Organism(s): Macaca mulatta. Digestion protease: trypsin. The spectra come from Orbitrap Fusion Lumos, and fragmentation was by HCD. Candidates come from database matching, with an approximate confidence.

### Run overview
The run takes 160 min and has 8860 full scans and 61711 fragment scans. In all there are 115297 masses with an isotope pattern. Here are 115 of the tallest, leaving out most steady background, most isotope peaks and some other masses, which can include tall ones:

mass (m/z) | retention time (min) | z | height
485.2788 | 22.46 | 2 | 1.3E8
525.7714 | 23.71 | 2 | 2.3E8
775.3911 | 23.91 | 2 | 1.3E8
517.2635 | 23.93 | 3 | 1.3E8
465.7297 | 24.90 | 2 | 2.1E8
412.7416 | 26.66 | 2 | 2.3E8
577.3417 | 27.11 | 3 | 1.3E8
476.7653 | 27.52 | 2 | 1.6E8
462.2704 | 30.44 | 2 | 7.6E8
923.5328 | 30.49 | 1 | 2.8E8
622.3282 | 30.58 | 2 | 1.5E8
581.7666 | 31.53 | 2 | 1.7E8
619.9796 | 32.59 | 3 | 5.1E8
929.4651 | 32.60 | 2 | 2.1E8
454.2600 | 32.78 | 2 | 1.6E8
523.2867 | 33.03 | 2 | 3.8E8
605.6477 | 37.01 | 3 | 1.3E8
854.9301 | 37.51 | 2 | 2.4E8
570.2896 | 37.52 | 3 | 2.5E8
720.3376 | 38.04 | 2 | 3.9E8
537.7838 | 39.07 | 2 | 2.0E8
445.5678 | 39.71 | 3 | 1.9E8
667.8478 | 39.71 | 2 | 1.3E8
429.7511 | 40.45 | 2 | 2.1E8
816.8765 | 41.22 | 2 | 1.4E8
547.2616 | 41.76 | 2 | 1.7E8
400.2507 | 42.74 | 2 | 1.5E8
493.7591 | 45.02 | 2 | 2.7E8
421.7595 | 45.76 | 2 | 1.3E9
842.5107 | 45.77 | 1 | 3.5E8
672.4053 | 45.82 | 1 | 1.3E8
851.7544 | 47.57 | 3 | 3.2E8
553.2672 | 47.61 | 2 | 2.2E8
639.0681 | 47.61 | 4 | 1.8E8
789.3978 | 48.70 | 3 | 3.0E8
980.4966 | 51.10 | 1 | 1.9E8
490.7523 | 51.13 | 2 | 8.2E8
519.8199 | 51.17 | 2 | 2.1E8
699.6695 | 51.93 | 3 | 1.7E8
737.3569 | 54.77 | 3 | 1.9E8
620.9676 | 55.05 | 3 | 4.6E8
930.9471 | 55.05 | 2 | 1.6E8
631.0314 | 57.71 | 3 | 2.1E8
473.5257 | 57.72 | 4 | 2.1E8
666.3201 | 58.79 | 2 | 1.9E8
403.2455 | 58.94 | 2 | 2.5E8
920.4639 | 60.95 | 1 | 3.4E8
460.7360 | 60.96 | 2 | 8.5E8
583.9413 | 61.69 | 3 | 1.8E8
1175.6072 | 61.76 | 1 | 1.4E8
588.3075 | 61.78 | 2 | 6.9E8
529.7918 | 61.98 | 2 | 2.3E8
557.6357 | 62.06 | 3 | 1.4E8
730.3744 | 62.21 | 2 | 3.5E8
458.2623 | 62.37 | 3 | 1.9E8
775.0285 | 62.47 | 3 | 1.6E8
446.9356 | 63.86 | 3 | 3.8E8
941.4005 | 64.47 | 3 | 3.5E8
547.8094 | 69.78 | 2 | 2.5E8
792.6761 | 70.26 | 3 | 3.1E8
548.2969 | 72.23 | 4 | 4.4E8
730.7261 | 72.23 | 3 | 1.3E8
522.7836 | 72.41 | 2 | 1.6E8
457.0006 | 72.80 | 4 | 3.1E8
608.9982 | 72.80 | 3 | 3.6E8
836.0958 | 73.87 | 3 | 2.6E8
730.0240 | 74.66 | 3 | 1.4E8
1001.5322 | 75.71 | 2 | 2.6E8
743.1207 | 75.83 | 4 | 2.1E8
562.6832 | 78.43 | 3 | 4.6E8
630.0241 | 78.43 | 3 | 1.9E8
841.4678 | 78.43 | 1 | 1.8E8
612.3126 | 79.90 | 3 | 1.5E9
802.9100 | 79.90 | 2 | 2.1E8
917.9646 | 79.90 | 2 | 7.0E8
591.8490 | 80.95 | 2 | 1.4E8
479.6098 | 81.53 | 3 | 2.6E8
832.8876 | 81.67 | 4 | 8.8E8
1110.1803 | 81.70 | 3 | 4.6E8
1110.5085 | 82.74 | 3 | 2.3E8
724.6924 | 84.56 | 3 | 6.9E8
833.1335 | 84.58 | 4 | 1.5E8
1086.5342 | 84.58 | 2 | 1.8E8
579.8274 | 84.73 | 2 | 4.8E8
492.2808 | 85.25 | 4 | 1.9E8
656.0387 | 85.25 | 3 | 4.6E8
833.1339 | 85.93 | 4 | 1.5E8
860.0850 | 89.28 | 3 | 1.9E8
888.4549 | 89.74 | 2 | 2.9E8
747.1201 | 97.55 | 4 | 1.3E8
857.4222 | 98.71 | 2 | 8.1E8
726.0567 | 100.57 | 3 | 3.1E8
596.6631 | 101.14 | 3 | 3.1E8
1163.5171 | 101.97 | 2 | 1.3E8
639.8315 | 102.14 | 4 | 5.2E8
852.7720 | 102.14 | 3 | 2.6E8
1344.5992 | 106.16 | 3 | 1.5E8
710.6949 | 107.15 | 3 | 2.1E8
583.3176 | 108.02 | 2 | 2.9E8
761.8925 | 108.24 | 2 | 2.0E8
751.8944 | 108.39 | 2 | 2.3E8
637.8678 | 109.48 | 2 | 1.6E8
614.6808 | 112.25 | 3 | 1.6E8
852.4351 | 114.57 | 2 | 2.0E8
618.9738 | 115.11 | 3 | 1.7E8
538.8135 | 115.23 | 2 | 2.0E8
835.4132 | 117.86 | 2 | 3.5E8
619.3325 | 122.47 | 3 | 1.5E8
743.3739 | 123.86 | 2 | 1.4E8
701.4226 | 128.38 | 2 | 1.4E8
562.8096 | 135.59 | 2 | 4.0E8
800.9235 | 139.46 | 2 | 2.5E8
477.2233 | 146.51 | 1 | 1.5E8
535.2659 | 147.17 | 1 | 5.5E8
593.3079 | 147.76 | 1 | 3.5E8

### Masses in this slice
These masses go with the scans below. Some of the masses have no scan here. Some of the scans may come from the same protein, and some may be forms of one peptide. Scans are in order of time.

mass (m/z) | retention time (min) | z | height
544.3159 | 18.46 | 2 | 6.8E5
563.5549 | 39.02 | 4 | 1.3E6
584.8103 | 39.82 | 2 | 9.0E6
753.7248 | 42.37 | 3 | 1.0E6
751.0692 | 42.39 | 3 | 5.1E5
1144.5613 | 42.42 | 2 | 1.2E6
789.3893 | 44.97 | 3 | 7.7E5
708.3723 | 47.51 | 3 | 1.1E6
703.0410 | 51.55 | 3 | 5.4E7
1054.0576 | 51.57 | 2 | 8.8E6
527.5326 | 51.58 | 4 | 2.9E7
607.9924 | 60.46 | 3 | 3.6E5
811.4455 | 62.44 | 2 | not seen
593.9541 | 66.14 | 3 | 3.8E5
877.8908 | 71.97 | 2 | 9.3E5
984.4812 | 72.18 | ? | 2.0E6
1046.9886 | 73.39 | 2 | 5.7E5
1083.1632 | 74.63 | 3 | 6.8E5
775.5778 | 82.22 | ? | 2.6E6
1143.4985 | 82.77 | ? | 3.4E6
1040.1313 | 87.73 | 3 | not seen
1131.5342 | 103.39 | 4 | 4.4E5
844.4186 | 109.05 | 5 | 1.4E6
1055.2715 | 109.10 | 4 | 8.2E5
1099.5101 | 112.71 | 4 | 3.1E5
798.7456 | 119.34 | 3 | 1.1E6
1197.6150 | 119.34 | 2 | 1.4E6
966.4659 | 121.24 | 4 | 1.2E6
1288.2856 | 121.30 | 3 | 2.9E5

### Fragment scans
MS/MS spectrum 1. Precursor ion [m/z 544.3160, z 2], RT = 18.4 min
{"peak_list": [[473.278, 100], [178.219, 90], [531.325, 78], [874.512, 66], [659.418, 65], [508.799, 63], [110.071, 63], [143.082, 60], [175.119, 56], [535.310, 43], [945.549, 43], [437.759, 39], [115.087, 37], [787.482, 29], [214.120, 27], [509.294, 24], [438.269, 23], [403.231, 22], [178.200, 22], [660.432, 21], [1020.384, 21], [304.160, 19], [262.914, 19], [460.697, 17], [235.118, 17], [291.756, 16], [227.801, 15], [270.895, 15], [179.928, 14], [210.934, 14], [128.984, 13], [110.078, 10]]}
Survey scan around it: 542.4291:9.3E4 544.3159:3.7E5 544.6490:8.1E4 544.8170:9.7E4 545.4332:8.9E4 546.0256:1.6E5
Peak labels:
| m/z | ion |
|---|---|
| 175.119 | y1 +R |
| 304.160 | y2 +E |
| 403.231 | y3 +V |
| 531.325 | y4 +K |
| 659.418 | y5 +K |
| 787.482 | y6 +Q |
| 874.512 | y7 +S |
| 437.759 | y7 2+ |
| 945.549 | y8 +A |
| 473.278 | y8 2+ |
| 508.799 | y9 2+ +A |
| 143.082 | b2 +AA |
| 214.120 | b3 +A |
| 115.087 | a2 |
| 535.310 | precursor-H2O 2+ |
Rank 1: AAASQKKVER - 99%
Source protein: Fibrinogen beta chain (FGB, F6UZ87)

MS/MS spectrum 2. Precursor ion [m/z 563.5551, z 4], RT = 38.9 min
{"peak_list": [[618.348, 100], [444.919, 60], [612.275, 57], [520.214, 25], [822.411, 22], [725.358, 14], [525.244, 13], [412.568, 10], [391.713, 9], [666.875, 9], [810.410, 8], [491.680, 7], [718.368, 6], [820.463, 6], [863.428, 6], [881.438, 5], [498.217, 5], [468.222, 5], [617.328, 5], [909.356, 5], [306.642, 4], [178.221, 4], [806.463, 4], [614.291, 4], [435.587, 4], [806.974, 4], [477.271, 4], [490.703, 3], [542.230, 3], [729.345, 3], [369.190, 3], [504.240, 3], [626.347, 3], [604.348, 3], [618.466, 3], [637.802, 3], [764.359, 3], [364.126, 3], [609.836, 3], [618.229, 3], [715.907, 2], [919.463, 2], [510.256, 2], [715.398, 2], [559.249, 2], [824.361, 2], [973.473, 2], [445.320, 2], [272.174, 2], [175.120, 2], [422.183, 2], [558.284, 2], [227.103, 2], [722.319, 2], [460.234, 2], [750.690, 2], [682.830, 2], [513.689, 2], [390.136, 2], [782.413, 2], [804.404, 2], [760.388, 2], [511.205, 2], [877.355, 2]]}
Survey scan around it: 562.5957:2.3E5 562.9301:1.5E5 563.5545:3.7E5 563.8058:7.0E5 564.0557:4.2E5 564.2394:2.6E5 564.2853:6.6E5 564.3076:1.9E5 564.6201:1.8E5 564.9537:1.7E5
Peak labels: no assignments
Rank 1: none found

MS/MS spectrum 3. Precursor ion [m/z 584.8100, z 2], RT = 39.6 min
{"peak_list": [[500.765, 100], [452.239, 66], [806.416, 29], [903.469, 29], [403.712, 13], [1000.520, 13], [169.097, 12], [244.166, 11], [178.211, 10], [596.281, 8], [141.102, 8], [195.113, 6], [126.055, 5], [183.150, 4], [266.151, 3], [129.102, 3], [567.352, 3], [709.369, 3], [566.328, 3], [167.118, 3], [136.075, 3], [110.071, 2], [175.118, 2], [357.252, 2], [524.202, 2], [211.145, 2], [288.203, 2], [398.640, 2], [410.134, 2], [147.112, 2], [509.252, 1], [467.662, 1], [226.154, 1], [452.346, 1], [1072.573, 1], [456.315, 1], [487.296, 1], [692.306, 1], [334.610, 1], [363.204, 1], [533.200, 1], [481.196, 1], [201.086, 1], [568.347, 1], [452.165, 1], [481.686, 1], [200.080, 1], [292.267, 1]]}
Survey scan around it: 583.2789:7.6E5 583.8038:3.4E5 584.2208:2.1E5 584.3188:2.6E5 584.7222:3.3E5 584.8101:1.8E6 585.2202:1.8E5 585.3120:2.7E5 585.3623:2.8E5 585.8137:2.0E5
Peak labels:
| m/z | ion |
|---|---|
| 175.118 | y1 +R |
| 509.252 | y5 |
| 596.281 | y6 +S |
| 709.369 | y7 +I |
| 806.416 | y8 +P |
| 403.712 | y8 2+ |
| 903.469 | y9 +P |
| 452.239 | y9 2+ |
| 1000.520 | y10 +P |
| 500.765 | y10 2+ |
| 169.097 | b2 +PA |
| 266.151 | b3 +P |
| 363.204 | b4 +P |
| 141.102 | a2 |
| 167.118 | int(PP-CO) |
| 183.150 | int(PI-CO) |
| 195.113 | int(PP) |
| 211.145 | int(PI) |
| 136.075 | Y immonium |
Rank 1: PAPPPISGGGYR - 99%
Source protein: Fibrinogen beta chain (FGB, F6UZ87)

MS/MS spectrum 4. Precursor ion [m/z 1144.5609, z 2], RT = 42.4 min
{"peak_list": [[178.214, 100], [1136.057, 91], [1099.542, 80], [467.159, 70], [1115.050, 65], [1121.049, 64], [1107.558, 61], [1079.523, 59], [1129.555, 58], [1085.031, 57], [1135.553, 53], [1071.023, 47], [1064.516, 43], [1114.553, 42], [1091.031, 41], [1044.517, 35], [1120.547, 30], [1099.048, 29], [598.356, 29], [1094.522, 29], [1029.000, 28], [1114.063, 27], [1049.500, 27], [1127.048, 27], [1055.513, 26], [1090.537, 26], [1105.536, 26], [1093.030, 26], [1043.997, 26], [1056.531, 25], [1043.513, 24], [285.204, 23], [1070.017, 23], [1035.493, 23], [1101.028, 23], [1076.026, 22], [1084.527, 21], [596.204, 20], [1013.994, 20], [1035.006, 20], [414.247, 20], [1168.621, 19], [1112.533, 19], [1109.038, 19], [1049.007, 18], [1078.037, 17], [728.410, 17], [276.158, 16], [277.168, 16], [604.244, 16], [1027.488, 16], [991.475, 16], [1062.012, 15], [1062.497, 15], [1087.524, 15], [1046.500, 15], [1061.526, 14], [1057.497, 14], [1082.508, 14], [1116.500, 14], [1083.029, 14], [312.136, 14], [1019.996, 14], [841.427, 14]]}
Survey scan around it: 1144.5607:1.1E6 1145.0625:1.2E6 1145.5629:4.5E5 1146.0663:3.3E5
Peak labels:
| m/z | ion |
|---|---|
| 1168.621 | y12 |
| 285.204 | b2 +KR |
| 467.159 | b3 +E(fe) |
| 596.204 | b4 +E |
| 1057.497 | b20 2+ |
| 1049.007 | b20-NH3 2+ |
| 1135.553 | precursor-H2O 2+ |
| 1136.057 | precursor-NH3 2+ |
| 1049.500 | b20-NH3 2+ isotope |
Rank 1: KREEAPSLRPAPPPISGGGYR plus an iron(III) ion in place of three protons (+52.911 Da), site not determined - 40% or none of these - 60%
Source protein: Fibrinogen beta chain (FGB, F6UZ87), if the peptide is right

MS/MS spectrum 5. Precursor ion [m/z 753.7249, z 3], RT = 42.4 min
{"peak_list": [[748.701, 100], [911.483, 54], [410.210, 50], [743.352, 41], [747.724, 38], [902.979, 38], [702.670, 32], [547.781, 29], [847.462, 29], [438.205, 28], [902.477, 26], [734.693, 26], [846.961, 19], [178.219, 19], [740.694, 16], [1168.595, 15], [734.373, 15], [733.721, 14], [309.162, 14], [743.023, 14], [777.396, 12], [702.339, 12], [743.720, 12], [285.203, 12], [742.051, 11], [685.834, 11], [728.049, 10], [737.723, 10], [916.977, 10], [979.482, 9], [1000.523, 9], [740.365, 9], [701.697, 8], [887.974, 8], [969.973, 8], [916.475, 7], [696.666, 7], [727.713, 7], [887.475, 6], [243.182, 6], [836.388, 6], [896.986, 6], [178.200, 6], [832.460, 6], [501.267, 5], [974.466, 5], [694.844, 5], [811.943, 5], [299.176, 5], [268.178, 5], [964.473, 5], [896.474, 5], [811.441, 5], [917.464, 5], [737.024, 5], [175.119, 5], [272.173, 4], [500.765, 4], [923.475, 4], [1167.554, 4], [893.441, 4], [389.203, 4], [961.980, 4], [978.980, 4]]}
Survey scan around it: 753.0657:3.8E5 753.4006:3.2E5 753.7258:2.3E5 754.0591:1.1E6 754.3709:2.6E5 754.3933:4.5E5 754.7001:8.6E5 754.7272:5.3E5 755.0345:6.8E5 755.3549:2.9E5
Peak labels:
| m/z | ion |
|---|---|
| 175.119 | y1 +R |
| 1000.523 | y10 |
| 500.765 | y10 2+ |
| 1168.595 | y12 +PA |
| 811.441 | y16 2+ |
| 846.961 | y17 2+ +A |
| 911.483 | y18 2+ +E |
| 285.203 | b2 +KR |
| 438.205 | b3 +E(al) |
| 902.477 | y18-H2O 2+ |
| 902.979 | y18-NH3 2+ |
| 978.980 | y19-H2O 2+ |
| 979.482 | y19-NH3 2+ |
| 268.178 | b2-NH3 |
| 410.210 | a3 |
| 747.724 | precursor-H2O 3+ |
| 501.267 | y10 2+ isotope |
| 811.943 | y16 2+ isotope |
| 847.462 | y17 2+ isotope |
Rank 1: KREEAPSLRPAPPPISGGGYR, carrying an aluminium ion in place of three protons (+23.958 Da) at an undetermined site - 40% or none of these - 60%
Source protein: Fibrinogen beta chain (FGB, F6UZ87), if the peptide is right

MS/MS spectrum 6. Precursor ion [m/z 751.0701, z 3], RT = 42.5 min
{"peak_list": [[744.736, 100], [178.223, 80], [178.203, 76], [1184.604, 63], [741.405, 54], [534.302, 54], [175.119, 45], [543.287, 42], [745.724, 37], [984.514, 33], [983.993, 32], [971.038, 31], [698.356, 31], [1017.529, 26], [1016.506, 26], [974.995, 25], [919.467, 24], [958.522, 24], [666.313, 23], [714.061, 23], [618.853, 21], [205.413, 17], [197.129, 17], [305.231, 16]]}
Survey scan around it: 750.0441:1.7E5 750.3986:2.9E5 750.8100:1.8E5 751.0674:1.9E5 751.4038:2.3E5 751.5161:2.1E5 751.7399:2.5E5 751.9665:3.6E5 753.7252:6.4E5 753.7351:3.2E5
Peak labels:
| m/z | ion |
|---|---|
| 175.119 | y1 +R |
| 919.467 | y9 |
| 1016.506 | y10 +P |
| 1184.604 | y12 +PA |
| 983.993 | y19 2+ |
| 543.287 | b4 |
| 534.302 | b9 2+ |
| 974.995 | y19-H2O 2+ |
Rank 1: KREEAPSLRPAPP(ox)PISGGGYR - 15% or KREEAPSLRPAPPP(ox)ISGGGYR - 15% or none of these - 70%
Too few site-determining ions to place the modification firmly.
Source protein: Fibrinogen beta chain (FGB, F6UZ87), if the peptide is right

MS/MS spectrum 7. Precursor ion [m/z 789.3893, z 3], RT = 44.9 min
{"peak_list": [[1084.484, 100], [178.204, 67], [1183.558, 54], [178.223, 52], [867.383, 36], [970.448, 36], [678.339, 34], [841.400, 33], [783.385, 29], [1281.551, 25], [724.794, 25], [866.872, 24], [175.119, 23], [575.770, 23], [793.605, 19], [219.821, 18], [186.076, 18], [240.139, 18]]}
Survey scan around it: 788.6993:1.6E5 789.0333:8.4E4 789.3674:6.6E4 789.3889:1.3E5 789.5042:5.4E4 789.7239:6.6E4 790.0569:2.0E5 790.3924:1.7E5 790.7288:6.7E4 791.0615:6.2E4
Peak labels:
| m/z | ion |
|---|---|
| 678.339 | y6 |
| 841.400 | y7 +Y |
| 970.448 | y8 +E |
| 1084.484 | y9 +N |
| 1183.558 | y10 +V |
| 240.139 | b2-NH3 |
| 783.385 | precursor-H2O 3+ |
Rank 1: QKQVKDNENVVNEYSSDLEK - 90%
Source protein: Fibrinogen beta chain (FGB, F6UZ87)

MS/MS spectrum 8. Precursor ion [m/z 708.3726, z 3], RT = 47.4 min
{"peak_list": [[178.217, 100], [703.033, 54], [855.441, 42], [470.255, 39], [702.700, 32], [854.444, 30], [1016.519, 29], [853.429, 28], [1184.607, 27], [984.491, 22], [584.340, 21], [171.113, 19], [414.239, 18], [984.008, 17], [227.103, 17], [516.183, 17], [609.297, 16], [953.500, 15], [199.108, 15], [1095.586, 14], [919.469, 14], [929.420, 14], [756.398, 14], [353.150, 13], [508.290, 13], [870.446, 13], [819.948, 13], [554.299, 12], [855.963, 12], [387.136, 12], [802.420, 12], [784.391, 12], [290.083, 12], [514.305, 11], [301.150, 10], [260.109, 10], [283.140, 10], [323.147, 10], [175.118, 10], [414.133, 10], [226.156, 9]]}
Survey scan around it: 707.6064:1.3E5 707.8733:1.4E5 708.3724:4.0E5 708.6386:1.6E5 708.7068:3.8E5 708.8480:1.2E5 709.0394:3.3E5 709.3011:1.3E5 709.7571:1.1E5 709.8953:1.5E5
Peak labels:
| m/z | ion |
|---|---|
| 175.118 | y1 +R |
| 919.469 | y9 |
| 1016.519 | y10 +P |
| 1184.607 | y12 +PA |
| 984.008 | y19 2+ |
| 470.255 | b8 2+ |
| 554.299 | b10 2+ +PA |
| 283.140 | b5-H2O 2+ |
| 702.700 | precursor-NH3 3+ |
| 703.033 | precursor-NH3 3+ isotope |
Rank 1: REEAPSLRPAPP(ox)PISGGGYR - 20% or REEAPSLRPAPPP(ox)ISGGGYR - 20% or none of these - 60%
Too few site-determining ions to place the modification firmly.
Source protein: Fibrinogen beta chain (FGB, F6UZ87), if the peptide is right

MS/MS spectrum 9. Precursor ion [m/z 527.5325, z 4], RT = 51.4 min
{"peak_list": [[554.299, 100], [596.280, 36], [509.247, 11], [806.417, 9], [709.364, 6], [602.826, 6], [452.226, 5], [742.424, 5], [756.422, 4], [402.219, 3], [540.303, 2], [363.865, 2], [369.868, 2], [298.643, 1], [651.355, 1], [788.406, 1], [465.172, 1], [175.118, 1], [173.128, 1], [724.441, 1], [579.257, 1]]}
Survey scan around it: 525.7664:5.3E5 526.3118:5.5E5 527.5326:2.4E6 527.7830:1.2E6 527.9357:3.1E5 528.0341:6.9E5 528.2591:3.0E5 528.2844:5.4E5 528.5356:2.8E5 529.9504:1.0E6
Against scan 3, the neutral mass is about 938.50 Da heavier. The peaks in common include that scan's y1, y5, y6, y7 and y8.
Peak labels:
| m/z | ion |
|---|---|
| 175.118 | y1 +R |
| 452.226 | y4 +GGY |
| 509.247 | y5 +G |
| 596.280 | y6 +S |
| 298.643 | y6 2+ |
| 709.364 | y7 +I |
| 806.417 | y8 +P |
| 554.299 | b10 2+ |
| 369.868 | b10 3+ |
| 602.826 | b11 2+ +P |
| 402.219 | b11 3+ |
| 651.355 | b12 2+ +P |
| 756.422 | b14 2+ +PI |
| 579.257 | y6-NH3 |
| 788.406 | y8-H2O |
Rank 1: REEAPSLRPAPPPISGGGYR - 90%
Source protein: Fibrinogen beta chain (FGB, F6UZ87)

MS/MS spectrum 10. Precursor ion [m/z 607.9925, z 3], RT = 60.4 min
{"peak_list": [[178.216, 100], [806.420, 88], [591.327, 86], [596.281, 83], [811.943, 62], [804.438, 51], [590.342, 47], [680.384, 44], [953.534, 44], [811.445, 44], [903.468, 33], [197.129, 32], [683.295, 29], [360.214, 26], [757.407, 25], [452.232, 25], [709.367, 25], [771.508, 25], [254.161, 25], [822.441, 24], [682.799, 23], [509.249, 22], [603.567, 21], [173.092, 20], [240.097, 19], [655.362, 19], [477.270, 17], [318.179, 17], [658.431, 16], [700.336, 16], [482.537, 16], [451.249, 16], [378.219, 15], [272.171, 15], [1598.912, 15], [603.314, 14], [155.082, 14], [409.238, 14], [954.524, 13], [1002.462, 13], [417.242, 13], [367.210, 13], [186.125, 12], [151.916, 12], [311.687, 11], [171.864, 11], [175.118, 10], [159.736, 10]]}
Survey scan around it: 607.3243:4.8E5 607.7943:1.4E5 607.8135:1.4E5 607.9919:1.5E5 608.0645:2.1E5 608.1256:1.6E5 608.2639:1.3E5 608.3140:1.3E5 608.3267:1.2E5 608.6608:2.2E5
Compared with scan 9, this peptide measures about 285.15 Da lighter. Shared peaks include that scan's y1, y4, y5, y6, y7 and y8.
Peak labels:
| m/z | ion |
|---|---|
| 175.118 | y1 +R |
| 452.232 | y4 +GGY |
| 509.249 | y5 +G |
| 596.281 | y6 +S |
| 709.367 | y7 +I |
| 806.420 | y8 +P |
| 903.468 | y9 +P |
| 811.445 | y16 2+ |
| 822.441 | b8 |
| 367.210 | b7-H2O 2+ |
| 804.438 | b8-H2O |
| 451.249 | b9-H2O 2+ |
| 173.092 | a2 |
| 811.943 | y16 2+ isotope |
Rank 1: EAPSLRPAPPPISGGGYR - 99%
Source protein: Fibrinogen beta chain (FGB, F6UZ87)

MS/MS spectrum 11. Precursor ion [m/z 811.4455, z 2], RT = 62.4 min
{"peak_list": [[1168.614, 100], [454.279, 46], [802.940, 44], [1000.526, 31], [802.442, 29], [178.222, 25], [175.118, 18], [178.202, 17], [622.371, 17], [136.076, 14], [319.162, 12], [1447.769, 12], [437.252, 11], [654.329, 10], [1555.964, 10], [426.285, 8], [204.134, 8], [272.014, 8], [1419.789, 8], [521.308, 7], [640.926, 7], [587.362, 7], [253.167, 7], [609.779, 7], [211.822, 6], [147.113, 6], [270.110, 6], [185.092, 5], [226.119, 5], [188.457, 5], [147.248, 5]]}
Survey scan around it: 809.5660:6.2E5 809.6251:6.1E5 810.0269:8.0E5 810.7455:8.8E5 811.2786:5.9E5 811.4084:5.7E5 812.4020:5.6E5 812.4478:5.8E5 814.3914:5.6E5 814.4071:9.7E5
Against scan 3, the neutral mass is about 453.27 Da heavier. The peaks in common include scan 3's y1 and y10. Moved by the same mass: that scan's b2 to 622.371 (b6 here).
Peak labels:
| m/z | ion |
|---|---|
| 175.118 | y1 +R |
| 1000.526 | y10 |
| 1168.614 | y12 +PA |
| 185.092 | b2 +PS |
| 454.279 | b4 +LR |
| 622.371 | b6 +PA |
| 1447.769 | b15 |
| 1419.789 | y14-H2O |
| 437.252 | b4-NH3 |
| 426.285 | a4 |
| 802.442 | precursor-H2O 2+ |
| 802.940 | precursor-NH3 2+ |
| 136.076 | Y immonium |
Rank 1: PSLRPAPPPISGGGYR - 85% or none of these - 15%
Source protein: Fibrinogen beta chain (FGB, F6UZ87)

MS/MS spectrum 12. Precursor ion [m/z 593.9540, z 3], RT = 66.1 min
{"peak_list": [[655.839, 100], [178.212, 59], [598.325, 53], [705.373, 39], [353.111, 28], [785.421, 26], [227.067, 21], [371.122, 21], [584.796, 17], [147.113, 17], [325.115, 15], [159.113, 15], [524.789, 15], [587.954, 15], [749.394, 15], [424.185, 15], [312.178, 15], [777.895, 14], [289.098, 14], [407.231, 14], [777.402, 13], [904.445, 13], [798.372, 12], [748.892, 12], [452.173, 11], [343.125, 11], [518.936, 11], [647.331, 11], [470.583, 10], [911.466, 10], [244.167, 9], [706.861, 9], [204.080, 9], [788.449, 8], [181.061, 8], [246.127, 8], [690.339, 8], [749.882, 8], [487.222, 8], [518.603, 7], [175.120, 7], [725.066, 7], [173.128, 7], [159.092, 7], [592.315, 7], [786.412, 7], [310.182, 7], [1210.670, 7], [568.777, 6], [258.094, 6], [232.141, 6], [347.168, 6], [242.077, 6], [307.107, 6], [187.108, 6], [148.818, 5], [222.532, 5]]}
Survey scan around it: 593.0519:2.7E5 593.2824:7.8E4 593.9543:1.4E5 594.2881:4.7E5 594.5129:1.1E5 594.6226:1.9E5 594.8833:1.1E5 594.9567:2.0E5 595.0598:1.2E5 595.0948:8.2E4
Peak labels:
| m/z | ion |
|---|---|
| 147.113 | y1 +K |
| 407.231 | y3 +PY |
| 524.789 | y8 2+ |
| 598.325 | y9 2+ +F |
| 655.839 | y10 2+ +D |
| 705.373 | y11 2+ +V |
| 748.892 | y12 2+ +S |
| 777.402 | y13 2+ +G |
| 518.603 | y13 3+ |
| 227.067 | b2 +(pyro)-QD |
| 371.122 | b4 +GS |
| 647.331 | y10-NH3 2+ |
| 353.111 | b4-H2O |
| 343.125 | a4 |
| 587.954 | precursor-H2O 3+ |
| 159.113 | int(SV-CO) |
| 187.108 | int(SV) |
| 159.092 | W immonium |
| 518.936 | y13 3+ isotope |
| 749.394 | y12 2+ isotope |
Rank 1: (pyro)-QDGSVDFGRKWNPYK - 99%
Source protein: Fibrinogen beta chain (FGB, F6UZ87)

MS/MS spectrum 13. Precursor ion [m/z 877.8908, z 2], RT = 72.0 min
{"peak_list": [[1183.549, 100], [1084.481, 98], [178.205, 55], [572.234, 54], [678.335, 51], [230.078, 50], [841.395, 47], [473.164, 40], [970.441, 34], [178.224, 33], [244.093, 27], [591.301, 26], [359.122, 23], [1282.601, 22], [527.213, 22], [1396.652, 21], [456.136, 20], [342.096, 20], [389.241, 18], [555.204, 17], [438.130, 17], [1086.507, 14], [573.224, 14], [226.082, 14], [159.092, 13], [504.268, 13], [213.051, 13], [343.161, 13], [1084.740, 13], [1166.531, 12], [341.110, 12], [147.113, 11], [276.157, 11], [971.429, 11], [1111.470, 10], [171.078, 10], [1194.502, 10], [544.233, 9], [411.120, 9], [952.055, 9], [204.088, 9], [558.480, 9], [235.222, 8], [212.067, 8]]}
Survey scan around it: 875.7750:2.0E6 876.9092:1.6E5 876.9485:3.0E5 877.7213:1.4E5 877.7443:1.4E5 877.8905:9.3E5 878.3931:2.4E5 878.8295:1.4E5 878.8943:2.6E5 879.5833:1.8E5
Relative to scan 7, this peptide measures about 611.38 Da lighter. Shared peaks include that scan's y6, y7, y8, y9 and y10.
Peak labels:
| m/z | ion |
|---|---|
| 147.113 | y1 +K |
| 276.157 | y2 +E |
| 389.241 | y3 +L |
| 504.268 | y4 +D |
| 591.301 | y5 +S |
| 678.335 | y6 +S |
| 841.395 | y7 +Y |
| 970.441 | y8 +E |
| 1084.481 | y9 +N |
| 1183.549 | y10 +V |
| 1396.652 | y12 +NV |
| 230.078 | b2 +DN |
| 359.122 | b3 +E |
| 473.164 | b4 +N |
| 572.234 | b5 +V |
| 1166.531 | y10-NH3 |
| 212.067 | b2-H2O |
| 213.051 | b2-NH3 |
| 341.110 | b3-H2O |
| 342.096 | b3-NH3 |
| 456.136 | b4-NH3 |
| 555.204 | b5-NH3 |
| 226.082 | int(NE-H2O) |
| 244.093 | int(NE) |
| 343.161 | int(ENV) |
Rank 1: DNENVVNEYSSDLEK - 99%
Source protein: Fibrinogen beta chain (FGB, F6UZ87)

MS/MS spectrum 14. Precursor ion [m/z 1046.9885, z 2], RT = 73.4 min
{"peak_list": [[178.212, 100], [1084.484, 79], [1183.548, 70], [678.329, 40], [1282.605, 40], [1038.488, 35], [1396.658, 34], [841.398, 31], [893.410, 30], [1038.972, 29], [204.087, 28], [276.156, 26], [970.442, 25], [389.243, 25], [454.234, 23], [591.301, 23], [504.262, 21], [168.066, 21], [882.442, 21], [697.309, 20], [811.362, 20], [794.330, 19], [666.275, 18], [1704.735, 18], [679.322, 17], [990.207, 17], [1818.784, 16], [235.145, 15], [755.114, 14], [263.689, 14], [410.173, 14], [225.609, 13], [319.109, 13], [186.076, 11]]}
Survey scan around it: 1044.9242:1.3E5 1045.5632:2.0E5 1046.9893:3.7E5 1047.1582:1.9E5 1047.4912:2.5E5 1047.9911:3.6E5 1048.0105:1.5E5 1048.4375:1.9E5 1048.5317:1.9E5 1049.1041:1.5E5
Against scan 7, the neutral mass is about 273.18 Da lighter. The peaks in common include that scan's y6, y7, y8, y9 and y10.
Peak labels:
| m/z | ion |
|---|---|
| 276.156 | y2 +EK |
| 389.243 | y3 +L |
| 504.262 | y4 +D |
| 591.301 | y5 +S |
| 678.329 | y6 +S |
| 841.398 | y7 +Y |
| 970.442 | y8 +E |
| 1084.484 | y9 +N |
| 1183.548 | y10 +V |
| 1282.605 | y11 +V |
| 1396.658 | y12 +N |
| 454.234 | b4 |
| 697.309 | b6 +NE |
| 811.362 | b7 +N |
| 1704.735 | b15 |
| 794.330 | b7-NH3 |
| 893.410 | b8-NH3 |
| 1038.488 | precursor-NH3 2+ |
Rank 1: (pyro)-QVKDNENVVNEYSSDLEK - 99%
Source protein: Fibrinogen beta chain (FGB, F6UZ87)

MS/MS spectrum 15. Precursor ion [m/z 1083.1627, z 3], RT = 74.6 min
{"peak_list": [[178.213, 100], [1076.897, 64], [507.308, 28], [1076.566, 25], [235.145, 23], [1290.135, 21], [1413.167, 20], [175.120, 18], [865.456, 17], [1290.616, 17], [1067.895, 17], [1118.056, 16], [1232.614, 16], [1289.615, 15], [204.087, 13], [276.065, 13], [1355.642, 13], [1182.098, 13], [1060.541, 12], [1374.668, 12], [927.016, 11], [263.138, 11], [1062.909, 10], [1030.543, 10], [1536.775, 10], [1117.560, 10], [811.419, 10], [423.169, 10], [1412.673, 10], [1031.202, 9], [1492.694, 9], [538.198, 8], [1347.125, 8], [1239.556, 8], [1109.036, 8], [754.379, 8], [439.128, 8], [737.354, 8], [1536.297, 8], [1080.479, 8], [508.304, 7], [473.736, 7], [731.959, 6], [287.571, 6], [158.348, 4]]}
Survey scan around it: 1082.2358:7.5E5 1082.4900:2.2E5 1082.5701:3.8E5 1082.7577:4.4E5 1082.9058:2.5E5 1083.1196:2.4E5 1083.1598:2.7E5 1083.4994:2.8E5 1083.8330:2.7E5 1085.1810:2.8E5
Peak labels:
| m/z | ion |
|---|---|
| 507.308 | y4 |
| 865.456 | y8 |
| 1060.541 | y19 2+ |
| 1117.560 | y20 2+ +N |
| 1182.098 | y21 2+ +E |
| 1232.614 | y22 2+ +T |
| 1289.615 | y23 2+ +N |
| 1412.673 | y25 2+ +DM |
| 1492.694 | y26 2+ +C(cam) |
| 263.138 | b2 +VY |
| 423.169 | b3 +C(cam) |
| 538.198 | b4 +D |
| 1109.036 | y20-NH3 2+ |
| 235.145 | a2 |
| 439.128 | int(YC(cam)D) |
| 1118.056 | y20 2+ isotope |
| 1413.167 | y25 2+ isotope |
Rank 1: VYC(cam)DMNTENGGWTVIQNRQDGSVDFGRK with an M+1 precursor - 75% or VYC(cam)DMN(deam)TENGGWTVIQNRQDGSVDFGRK - 10%
The extra dalton could be deamidation or an isotope peak.
Source protein: Fibrinogen beta chain (FGB, F6UZ87)

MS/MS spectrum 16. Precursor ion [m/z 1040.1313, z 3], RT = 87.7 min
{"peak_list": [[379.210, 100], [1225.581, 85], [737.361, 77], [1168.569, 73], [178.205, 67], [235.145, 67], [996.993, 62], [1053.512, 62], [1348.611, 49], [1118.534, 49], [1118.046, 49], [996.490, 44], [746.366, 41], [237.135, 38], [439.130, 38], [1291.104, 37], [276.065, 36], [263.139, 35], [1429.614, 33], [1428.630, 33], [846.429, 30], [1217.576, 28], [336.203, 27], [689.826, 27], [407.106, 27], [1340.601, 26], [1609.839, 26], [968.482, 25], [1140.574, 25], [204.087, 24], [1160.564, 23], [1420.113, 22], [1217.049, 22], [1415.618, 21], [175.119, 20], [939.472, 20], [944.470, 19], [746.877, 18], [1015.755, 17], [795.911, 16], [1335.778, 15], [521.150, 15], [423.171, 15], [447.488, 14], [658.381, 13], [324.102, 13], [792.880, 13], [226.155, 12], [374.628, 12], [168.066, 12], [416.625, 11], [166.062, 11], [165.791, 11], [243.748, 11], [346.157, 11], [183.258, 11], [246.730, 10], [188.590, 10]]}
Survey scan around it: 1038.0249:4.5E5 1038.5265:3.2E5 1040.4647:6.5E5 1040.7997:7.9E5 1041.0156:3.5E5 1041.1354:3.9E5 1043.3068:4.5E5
Peak labels:
| m/z | ion |
|---|---|
| 175.119 | y1 +R |
| 379.210 | y3 +FG |
| 737.361 | y7 |
| 689.826 | y12 2+ |
| 746.366 | y13 2+ +I |
| 795.911 | y14 2+ +V |
| 846.429 | y15 2+ +T |
| 939.472 | y16 2+ +W |
| 996.490 | y18 2+ +GG |
| 1053.512 | y19 2+ +N |
| 1118.046 | y20 2+ +E |
| 1168.569 | y21 2+ +T |
| 1225.581 | y22 2+ +N |
| 1291.104 | y23 2+ +M |
| 1348.611 | y24 2+ +D |
| 1428.630 | y25 2+ +C(cam) |
| 263.139 | b2 +VY |
| 423.171 | b3 +C(cam) |
| 1118.534 | y10-H2O |
| 1420.113 | y25-NH3 2+ |
| 235.145 | a2 |
| 276.065 | int(C(cam)D) |
| 324.102 | int(YC(cam)) |
| 407.106 | int(C(cam)DM) |
| 439.130 | int(YC(cam)D) |
| 521.150 | int(C(cam)DMN) |
| 996.993 | y18 2+ isotope |
Rank 1: VYC(cam)DMNTENGGWTVIQNRQDGSVDFGR - 99%
Source protein: Fibrinogen beta chain (FGB, F6UZ87)

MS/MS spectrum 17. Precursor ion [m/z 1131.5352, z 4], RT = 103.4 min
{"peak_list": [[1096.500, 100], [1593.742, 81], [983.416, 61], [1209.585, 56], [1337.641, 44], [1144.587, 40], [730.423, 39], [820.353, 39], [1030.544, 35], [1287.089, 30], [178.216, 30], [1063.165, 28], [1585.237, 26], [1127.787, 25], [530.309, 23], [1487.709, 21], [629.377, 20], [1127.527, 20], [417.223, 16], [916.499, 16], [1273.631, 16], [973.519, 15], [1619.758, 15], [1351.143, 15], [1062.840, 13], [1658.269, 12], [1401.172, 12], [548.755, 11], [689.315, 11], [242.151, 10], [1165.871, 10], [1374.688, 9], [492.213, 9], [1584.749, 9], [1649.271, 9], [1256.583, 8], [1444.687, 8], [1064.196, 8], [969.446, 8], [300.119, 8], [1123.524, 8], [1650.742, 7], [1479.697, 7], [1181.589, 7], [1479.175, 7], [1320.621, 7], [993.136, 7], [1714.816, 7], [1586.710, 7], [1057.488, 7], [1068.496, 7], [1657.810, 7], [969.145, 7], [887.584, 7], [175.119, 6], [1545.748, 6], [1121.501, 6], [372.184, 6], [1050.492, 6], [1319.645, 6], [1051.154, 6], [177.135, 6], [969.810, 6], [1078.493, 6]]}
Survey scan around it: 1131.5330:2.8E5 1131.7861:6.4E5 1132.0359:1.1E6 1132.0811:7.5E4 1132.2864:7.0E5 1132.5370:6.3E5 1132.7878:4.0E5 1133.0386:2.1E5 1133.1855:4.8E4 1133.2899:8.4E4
Peak labels:
| m/z | ion |
|---|---|
| 175.119 | y1 +R |
| 417.223 | y3 +QN |
| 530.309 | y4 +I |
| 629.377 | y5 +V |
| 730.423 | y6 +T |
| 916.499 | y7 +W |
| 973.519 | y8 +G |
| 1030.544 | y9 +G |
| 1144.587 | y10 +N |
| 1273.631 | y11 +E |
| 1374.688 | y12 +T |
| 1619.758 | y14 +MN |
| 1287.089 | y21 2+ |
| 1351.143 | y22 2+ +K |
| 1487.709 | y25 2+ +SSV |
| 1593.742 | y27 2+ +PD |
| 1062.840 | y27 3+ |
| 372.184 | b4 |
| 689.315 | b7 +TSE |
| 820.353 | b8 +M |
| 983.416 | b9 +Y |
| 492.213 | b9 2+ |
| 1096.500 | b10 +L |
| 548.755 | b10 2+ |
| 1209.585 | b11 +I |
| 1337.641 | b12 +Q |
| 1050.492 | b27 3+ |
| 1256.583 | y11-NH3 |
| 1479.175 | y25-NH3 2+ |
| 1584.749 | y27-H2O 2+ |
| 1585.237 | y27-NH3 2+ |
| 1649.271 | y28-NH3 2+ |
| 1078.493 | b10-H2O |
| 1319.645 | b12-H2O |
| 1320.621 | b12-NH3 |
| 1181.589 | a11 |
| 242.151 | int(IQ) |
| 300.119 | int(PDS) |
| 1063.165 | y27 3+ isotope |
Rank 1: KGGETSEMYLIQPDSSVKPYRVYC(cam)DMNTENGGWTVIQNR - 99%
Source protein: Fibrinogen beta chain (FGB, F6UZ87)

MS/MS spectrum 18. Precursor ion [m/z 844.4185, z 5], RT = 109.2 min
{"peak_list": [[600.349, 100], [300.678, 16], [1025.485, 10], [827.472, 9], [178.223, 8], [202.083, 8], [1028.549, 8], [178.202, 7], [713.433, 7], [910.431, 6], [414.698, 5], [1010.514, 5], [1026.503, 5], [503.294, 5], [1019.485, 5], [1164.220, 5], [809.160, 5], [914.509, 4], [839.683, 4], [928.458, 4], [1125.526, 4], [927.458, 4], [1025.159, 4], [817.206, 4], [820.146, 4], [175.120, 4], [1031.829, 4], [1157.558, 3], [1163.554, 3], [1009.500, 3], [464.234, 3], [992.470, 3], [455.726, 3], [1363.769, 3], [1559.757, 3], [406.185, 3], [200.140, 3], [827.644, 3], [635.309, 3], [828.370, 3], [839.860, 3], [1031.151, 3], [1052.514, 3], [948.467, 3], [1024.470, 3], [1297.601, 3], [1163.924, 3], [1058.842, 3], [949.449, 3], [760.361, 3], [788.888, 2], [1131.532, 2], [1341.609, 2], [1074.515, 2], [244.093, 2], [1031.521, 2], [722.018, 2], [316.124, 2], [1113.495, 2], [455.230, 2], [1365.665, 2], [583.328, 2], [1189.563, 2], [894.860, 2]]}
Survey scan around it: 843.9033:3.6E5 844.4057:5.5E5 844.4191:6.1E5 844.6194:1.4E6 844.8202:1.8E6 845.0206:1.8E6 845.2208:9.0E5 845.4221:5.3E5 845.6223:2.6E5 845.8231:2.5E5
Peak labels:
| m/z | ion |
|---|---|
| 175.120 | y1 +R |
| 503.294 | y4 +TNL |
| 600.349 | y5 +P |
| 300.678 | y5 2+ |
| 713.433 | y6 +I |
| 827.472 | y7 +N |
| 914.509 | y8 +S |
| 1028.549 | y9 +N |
| 414.698 | b7 2+ |
| 927.458 | b8 +V |
| 464.234 | b8 2+ |
| 635.309 | b11 2+ +VNE |
| 760.361 | b13 2+ +YS |
| 1031.151 | b26 3+ |
| 583.328 | y5-NH3 |
| 406.185 | b7-NH3 2+ |
| 910.431 | b8-NH3 |
| 455.230 | b8-H2O 2+ |
| 1009.500 | b9-NH3 |
| 200.140 | a2 |
| 202.083 | int(NS) |
| 244.093 | int(NE) |
| 316.124 | int(NSN) |
| 928.458 | b8 isotope |
Rank 1: QVKDNENVVNEYSSDLEKHQLYIDETVNSNIPTNLR - 90%
Source protein: Fibrinogen beta chain (FGB, F6UZ87)

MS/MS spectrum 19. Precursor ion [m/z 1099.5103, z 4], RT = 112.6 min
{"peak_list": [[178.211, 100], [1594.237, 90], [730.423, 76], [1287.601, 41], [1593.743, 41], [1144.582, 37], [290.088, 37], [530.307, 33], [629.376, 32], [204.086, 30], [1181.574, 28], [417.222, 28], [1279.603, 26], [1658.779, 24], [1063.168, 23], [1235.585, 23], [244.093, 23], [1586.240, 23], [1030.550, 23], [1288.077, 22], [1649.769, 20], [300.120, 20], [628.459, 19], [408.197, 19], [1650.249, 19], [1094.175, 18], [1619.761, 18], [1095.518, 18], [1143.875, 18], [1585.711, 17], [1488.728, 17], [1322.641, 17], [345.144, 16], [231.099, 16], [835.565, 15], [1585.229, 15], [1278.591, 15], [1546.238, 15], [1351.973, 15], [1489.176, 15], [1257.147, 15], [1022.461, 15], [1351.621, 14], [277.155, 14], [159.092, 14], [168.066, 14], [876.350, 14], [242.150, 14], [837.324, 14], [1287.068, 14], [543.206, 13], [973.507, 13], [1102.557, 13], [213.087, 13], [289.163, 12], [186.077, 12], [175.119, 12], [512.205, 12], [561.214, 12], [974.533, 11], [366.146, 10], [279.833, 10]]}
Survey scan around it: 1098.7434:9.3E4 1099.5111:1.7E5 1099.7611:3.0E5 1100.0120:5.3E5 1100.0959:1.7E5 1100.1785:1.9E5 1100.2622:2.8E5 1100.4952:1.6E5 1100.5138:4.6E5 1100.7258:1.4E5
Compared with scan 17, this peptide measures about 128.10 Da lighter. Shared peaks include that scan's y5, y6, y8, y9, y10, y14, y21 2+ and y27 2+. Moved by the same mass: scan 17's b7 to 561.214 (b6 here).
Peak labels:
| m/z | ion |
|---|---|
| 175.119 | y1 +R |
| 289.163 | y2 +N |
| 417.222 | y3 +Q |
| 530.307 | y4 +I |
| 629.376 | y5 +V |
| 730.423 | y6 +T |
| 973.507 | y8 +GW |
| 1030.550 | y9 +G |
| 1144.582 | y10 +N |
| 1488.728 | y13 +NTE |
| 1619.761 | y14 +M |
| 1287.068 | y21 2+ |
| 1593.743 | y27 2+ |
| 244.093 | b3 +GGE |
| 345.144 | b4 +T |
| 561.214 | b6 +SE |
| 1278.591 | y21-NH3 2+ |
| 1585.229 | y27-NH3 2+ |
| 543.206 | b6-H2O |
| 837.324 | b8-H2O |
| 300.120 | int(PDS) |
| 408.197 | int(MYL) |
| 159.092 | W immonium |
| 1594.237 | y27 2+ isotope |
Rank 1: GGETSEMYLIQPDSSVKPYRVYC(cam)DMNTENGGWTVIQNR - 90%
Source protein: Fibrinogen beta chain (FGB, F6UZ87)

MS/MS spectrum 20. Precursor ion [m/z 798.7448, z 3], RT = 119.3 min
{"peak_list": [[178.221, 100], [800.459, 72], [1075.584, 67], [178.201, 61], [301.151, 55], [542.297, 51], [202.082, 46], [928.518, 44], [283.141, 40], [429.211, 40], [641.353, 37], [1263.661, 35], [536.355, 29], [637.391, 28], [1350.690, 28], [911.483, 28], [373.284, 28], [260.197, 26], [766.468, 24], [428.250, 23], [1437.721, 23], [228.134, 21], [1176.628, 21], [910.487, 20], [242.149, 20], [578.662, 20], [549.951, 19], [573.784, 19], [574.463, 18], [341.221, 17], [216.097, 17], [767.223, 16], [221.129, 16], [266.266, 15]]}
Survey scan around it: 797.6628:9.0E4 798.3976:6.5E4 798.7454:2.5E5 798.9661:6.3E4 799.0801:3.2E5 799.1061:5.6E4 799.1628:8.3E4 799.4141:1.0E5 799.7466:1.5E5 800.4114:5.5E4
Peak labels:
| m/z | ion |
|---|---|
| 260.197 | y2 +LK |
| 373.284 | y3 +L |
| 536.355 | y4 +Y |
| 637.391 | y5 +T |
| 800.459 | y6 +Y |
| 928.518 | y7 +Q |
| 1075.584 | y8 +F |
| 1176.628 | y9 +T |
| 1263.661 | y10 +S |
| 1350.690 | y11 +S |
| 1437.721 | y12 +S |
| 202.082 | b2 +NS |
| 301.151 | b3 +V |
| 429.211 | b4 +Q |
| 542.297 | b5 +I |
| 641.353 | b6 +V |
| 911.483 | y7-NH3 |
| 283.141 | b3-H2O |
| 216.097 | int(SQ) |
| 228.134 | int(VQ) |
| 242.149 | int(QI) |
| 341.221 | int(VQI) |
| 428.250 | int(SVQI) |
Rank 1: NSVQIVSQTSSSTFQYTYLLK - 99%
Source protein: Fibrinogen beta chain (FGB, F6UZ87)

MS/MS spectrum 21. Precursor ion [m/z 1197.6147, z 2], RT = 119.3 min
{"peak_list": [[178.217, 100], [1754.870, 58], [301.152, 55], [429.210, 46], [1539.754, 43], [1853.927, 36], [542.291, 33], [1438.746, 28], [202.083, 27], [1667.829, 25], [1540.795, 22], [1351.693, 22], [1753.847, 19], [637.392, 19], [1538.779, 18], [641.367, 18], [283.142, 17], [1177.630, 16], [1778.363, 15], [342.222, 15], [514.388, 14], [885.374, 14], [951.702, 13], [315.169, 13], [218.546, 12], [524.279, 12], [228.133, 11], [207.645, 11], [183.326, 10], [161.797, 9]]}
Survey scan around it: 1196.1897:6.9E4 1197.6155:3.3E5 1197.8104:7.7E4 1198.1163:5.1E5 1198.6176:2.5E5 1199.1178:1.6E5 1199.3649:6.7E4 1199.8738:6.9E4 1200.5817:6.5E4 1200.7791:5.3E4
The same neutral mass as scan 20, at another charge and at about the same time. Recurring here: scan 20's b2, b3, b4, b5, b6 and y5.
Peak labels:
| m/z | ion |
|---|---|
| 637.392 | y5 |
| 1538.779 | y13 |
| 1753.847 | y15 +SQ |
| 202.083 | b2 +NS |
| 301.152 | b3 +V |
| 429.210 | b4 +Q |
| 542.291 | b5 +I |
| 641.367 | b6 +V |
| 283.142 | b3-H2O |
| 524.279 | b5-H2O |
| 315.169 | int(SVQ) |
Rank 1: NSVQIVSQTSSSTFQYTYLLK - 90%
Source protein: Fibrinogen beta chain (FGB, F6UZ87)

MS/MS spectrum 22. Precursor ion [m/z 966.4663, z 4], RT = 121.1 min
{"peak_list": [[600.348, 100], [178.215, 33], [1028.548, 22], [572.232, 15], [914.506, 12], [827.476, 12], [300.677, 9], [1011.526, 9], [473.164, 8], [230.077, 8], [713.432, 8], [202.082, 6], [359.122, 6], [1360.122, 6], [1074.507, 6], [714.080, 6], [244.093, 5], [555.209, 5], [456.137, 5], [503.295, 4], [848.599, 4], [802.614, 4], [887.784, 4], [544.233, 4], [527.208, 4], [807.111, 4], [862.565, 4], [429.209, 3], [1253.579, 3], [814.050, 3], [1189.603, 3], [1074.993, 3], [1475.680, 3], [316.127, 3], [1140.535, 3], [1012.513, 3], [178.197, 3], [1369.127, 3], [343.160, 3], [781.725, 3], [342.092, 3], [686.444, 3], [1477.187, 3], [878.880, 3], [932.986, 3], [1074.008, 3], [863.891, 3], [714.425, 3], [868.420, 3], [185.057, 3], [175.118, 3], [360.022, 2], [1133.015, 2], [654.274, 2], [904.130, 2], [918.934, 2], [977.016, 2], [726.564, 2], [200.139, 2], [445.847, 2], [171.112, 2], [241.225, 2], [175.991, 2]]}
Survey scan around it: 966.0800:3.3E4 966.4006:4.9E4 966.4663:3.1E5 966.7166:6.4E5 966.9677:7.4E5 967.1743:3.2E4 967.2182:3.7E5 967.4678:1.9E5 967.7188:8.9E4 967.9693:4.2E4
Relative to scan 18, this peptide measures about 355.22 Da lighter. Recurring here: that scan's y1, y4, y5, y5 2+, y6, y7, y8 and y9. Moved by the same mass: that scan's b8 to 572.232 (b5 here).
Peak labels:
| m/z | ion |
|---|---|
| 175.118 | y1 +R |
| 503.295 | y4 +TNL |
| 600.348 | y5 +P |
| 300.677 | y5 2+ |
| 713.432 | y6 +I |
| 827.476 | y7 +N |
| 914.506 | y8 +S |
| 1028.548 | y9 +N |
| 230.077 | b2 +DN |
| 359.122 | b3 +E |
| 473.164 | b4 +N |
| 572.232 | b5 +V |
| 1253.579 | b21 2+ |
| 1011.526 | y9-NH3 |
| 342.092 | b3-NH3 |
| 456.137 | b4-NH3 |
| 555.209 | b5-NH3 |
| 654.274 | b6-NH3 |
| 202.082 | a2 |
| 244.093 | int(NE) |
| 316.127 | int(NSN) |
| 343.160 | int(ENV) |
| 429.209 | int(NSNI) |
Rank 1: DNENVVNEYSSDLEKHQLYIDETVNSNIPTNLR - 90%
Source protein: Fibrinogen beta chain (FGB, F6UZ87)

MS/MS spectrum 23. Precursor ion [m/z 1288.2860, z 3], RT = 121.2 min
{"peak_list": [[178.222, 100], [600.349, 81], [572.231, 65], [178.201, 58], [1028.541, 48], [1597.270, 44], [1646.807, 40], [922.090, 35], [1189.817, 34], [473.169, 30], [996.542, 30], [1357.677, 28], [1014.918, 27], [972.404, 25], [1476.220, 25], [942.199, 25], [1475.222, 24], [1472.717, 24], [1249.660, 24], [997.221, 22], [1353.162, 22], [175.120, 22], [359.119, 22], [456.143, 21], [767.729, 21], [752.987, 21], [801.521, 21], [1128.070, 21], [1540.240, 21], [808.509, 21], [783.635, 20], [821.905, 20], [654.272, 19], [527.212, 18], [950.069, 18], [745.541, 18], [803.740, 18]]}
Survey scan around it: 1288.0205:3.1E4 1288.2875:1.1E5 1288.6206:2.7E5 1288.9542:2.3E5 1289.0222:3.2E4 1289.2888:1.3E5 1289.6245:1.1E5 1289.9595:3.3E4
The same neutral mass as scan 22, at another charge and at about the same time. The peaks in common include scan 22's b3, b4, b5, y1, y5 and y9.
Peak labels:
| m/z | ion |
|---|---|
| 175.120 | y1 +R |
| 600.349 | y5 |
| 1028.541 | y9 |
| 1472.717 | y13 |
| 1128.070 | y19 2+ |
| 1475.222 | y25 2+ |
| 359.119 | b3 +DNE |
| 473.169 | b4 +N |
| 572.231 | b5 +V |
| 456.143 | b4-NH3 |
| 654.272 | b6-NH3 |
Rank 1: DNENVVNEYSSDLEKHQLYIDETVNSNIPTNLR - 90%
Source protein: Fibrinogen beta chain (FGB, F6UZ87)

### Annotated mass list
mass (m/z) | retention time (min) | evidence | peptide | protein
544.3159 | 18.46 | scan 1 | AAASQKKVER | FGB
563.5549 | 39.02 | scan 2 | unlabelled | -
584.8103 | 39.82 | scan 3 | PAPPPISGGGYR | FGB
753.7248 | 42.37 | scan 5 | KREEAPSLRPAPPPISGGGYR, carrying an aluminium ion in place of three protons (+23.958 Da) at an undetermined site (only a guess) | FGB, if the peptide is right
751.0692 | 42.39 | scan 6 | KREEAPSLRPAPP(ox)PISGGGYR (only a guess) | FGB, if the peptide is right
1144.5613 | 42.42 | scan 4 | KREEAPSLRPAPPPISGGGYR with an iron(III) ion in place of three protons (+52.911 Da) (unlocalised) (only a guess) | FGB, if the peptide is right
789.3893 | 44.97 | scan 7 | QKQVKDNENVVNEYSSDLEK | FGB
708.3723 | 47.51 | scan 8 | REEAPSLRPAPP(ox)PISGGGYR (only a guess) | FGB, if the peptide is right
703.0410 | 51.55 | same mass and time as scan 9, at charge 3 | REEAPSLRPAPPPISGGGYR | FGB
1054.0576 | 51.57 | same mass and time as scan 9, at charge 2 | REEAPSLRPAPPPISGGGYR | FGB
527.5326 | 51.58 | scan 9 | REEAPSLRPAPPPISGGGYR | FGB
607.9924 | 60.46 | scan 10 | EAPSLRPAPPPISGGGYR | FGB
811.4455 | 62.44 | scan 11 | PSLRPAPPPISGGGYR | FGB
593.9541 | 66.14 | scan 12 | (pyro)-QDGSVDFGRKWNPYK | FGB
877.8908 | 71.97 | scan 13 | DNENVVNEYSSDLEK | FGB
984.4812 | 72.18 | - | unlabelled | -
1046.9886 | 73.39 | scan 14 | (pyro)-QVKDNENVVNEYSSDLEK | FGB
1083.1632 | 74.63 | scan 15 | VYC(cam)DMNTENGGWTVIQNRQDGSVDFGRK with an M+1 precursor (uncertain) | FGB
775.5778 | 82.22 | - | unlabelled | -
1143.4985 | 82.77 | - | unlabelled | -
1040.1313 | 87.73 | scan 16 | VYC(cam)DMNTENGGWTVIQNRQDGSVDFGR | FGB
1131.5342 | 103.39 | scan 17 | KGGETSEMYLIQPDSSVKPYRVYC(cam)DMNTENGGWTVIQNR | FGB
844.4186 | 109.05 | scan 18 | QVKDNENVVNEYSSDLEKHQLYIDETVNSNIPTNLR | FGB
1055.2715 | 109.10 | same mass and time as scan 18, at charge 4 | QVKDNENVVNEYSSDLEKHQLYIDETVNSNIPTNLR | FGB
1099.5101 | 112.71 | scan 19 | GGETSEMYLIQPDSSVKPYRVYC(cam)DMNTENGGWTVIQNR | FGB
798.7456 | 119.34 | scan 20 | NSVQIVSQTSSSTFQYTYLLK | FGB
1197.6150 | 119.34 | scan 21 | NSVQIVSQTSSSTFQYTYLLK | FGB
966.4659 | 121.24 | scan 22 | DNENVVNEYSSDLEKHQLYIDETVNSNIPTNLR | FGB
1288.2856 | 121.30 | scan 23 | DNENVVNEYSSDLEKHQLYIDETVNSNIPTNLR | FGB

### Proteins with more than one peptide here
- Scans 1, 3, 7, 9, 10, 11, 12, 13, 14, 15, 16, 17, 18, 19, 20, 21, 22 and 23: 16 peptides of Fibrinogen beta chain (FGB, F6UZ87). These scans cover residues 53-72, 78-87, 132-152, 159-196 and 247-300 of its 491 residues. Scans 4, 5, 6 and 8 may belong here too.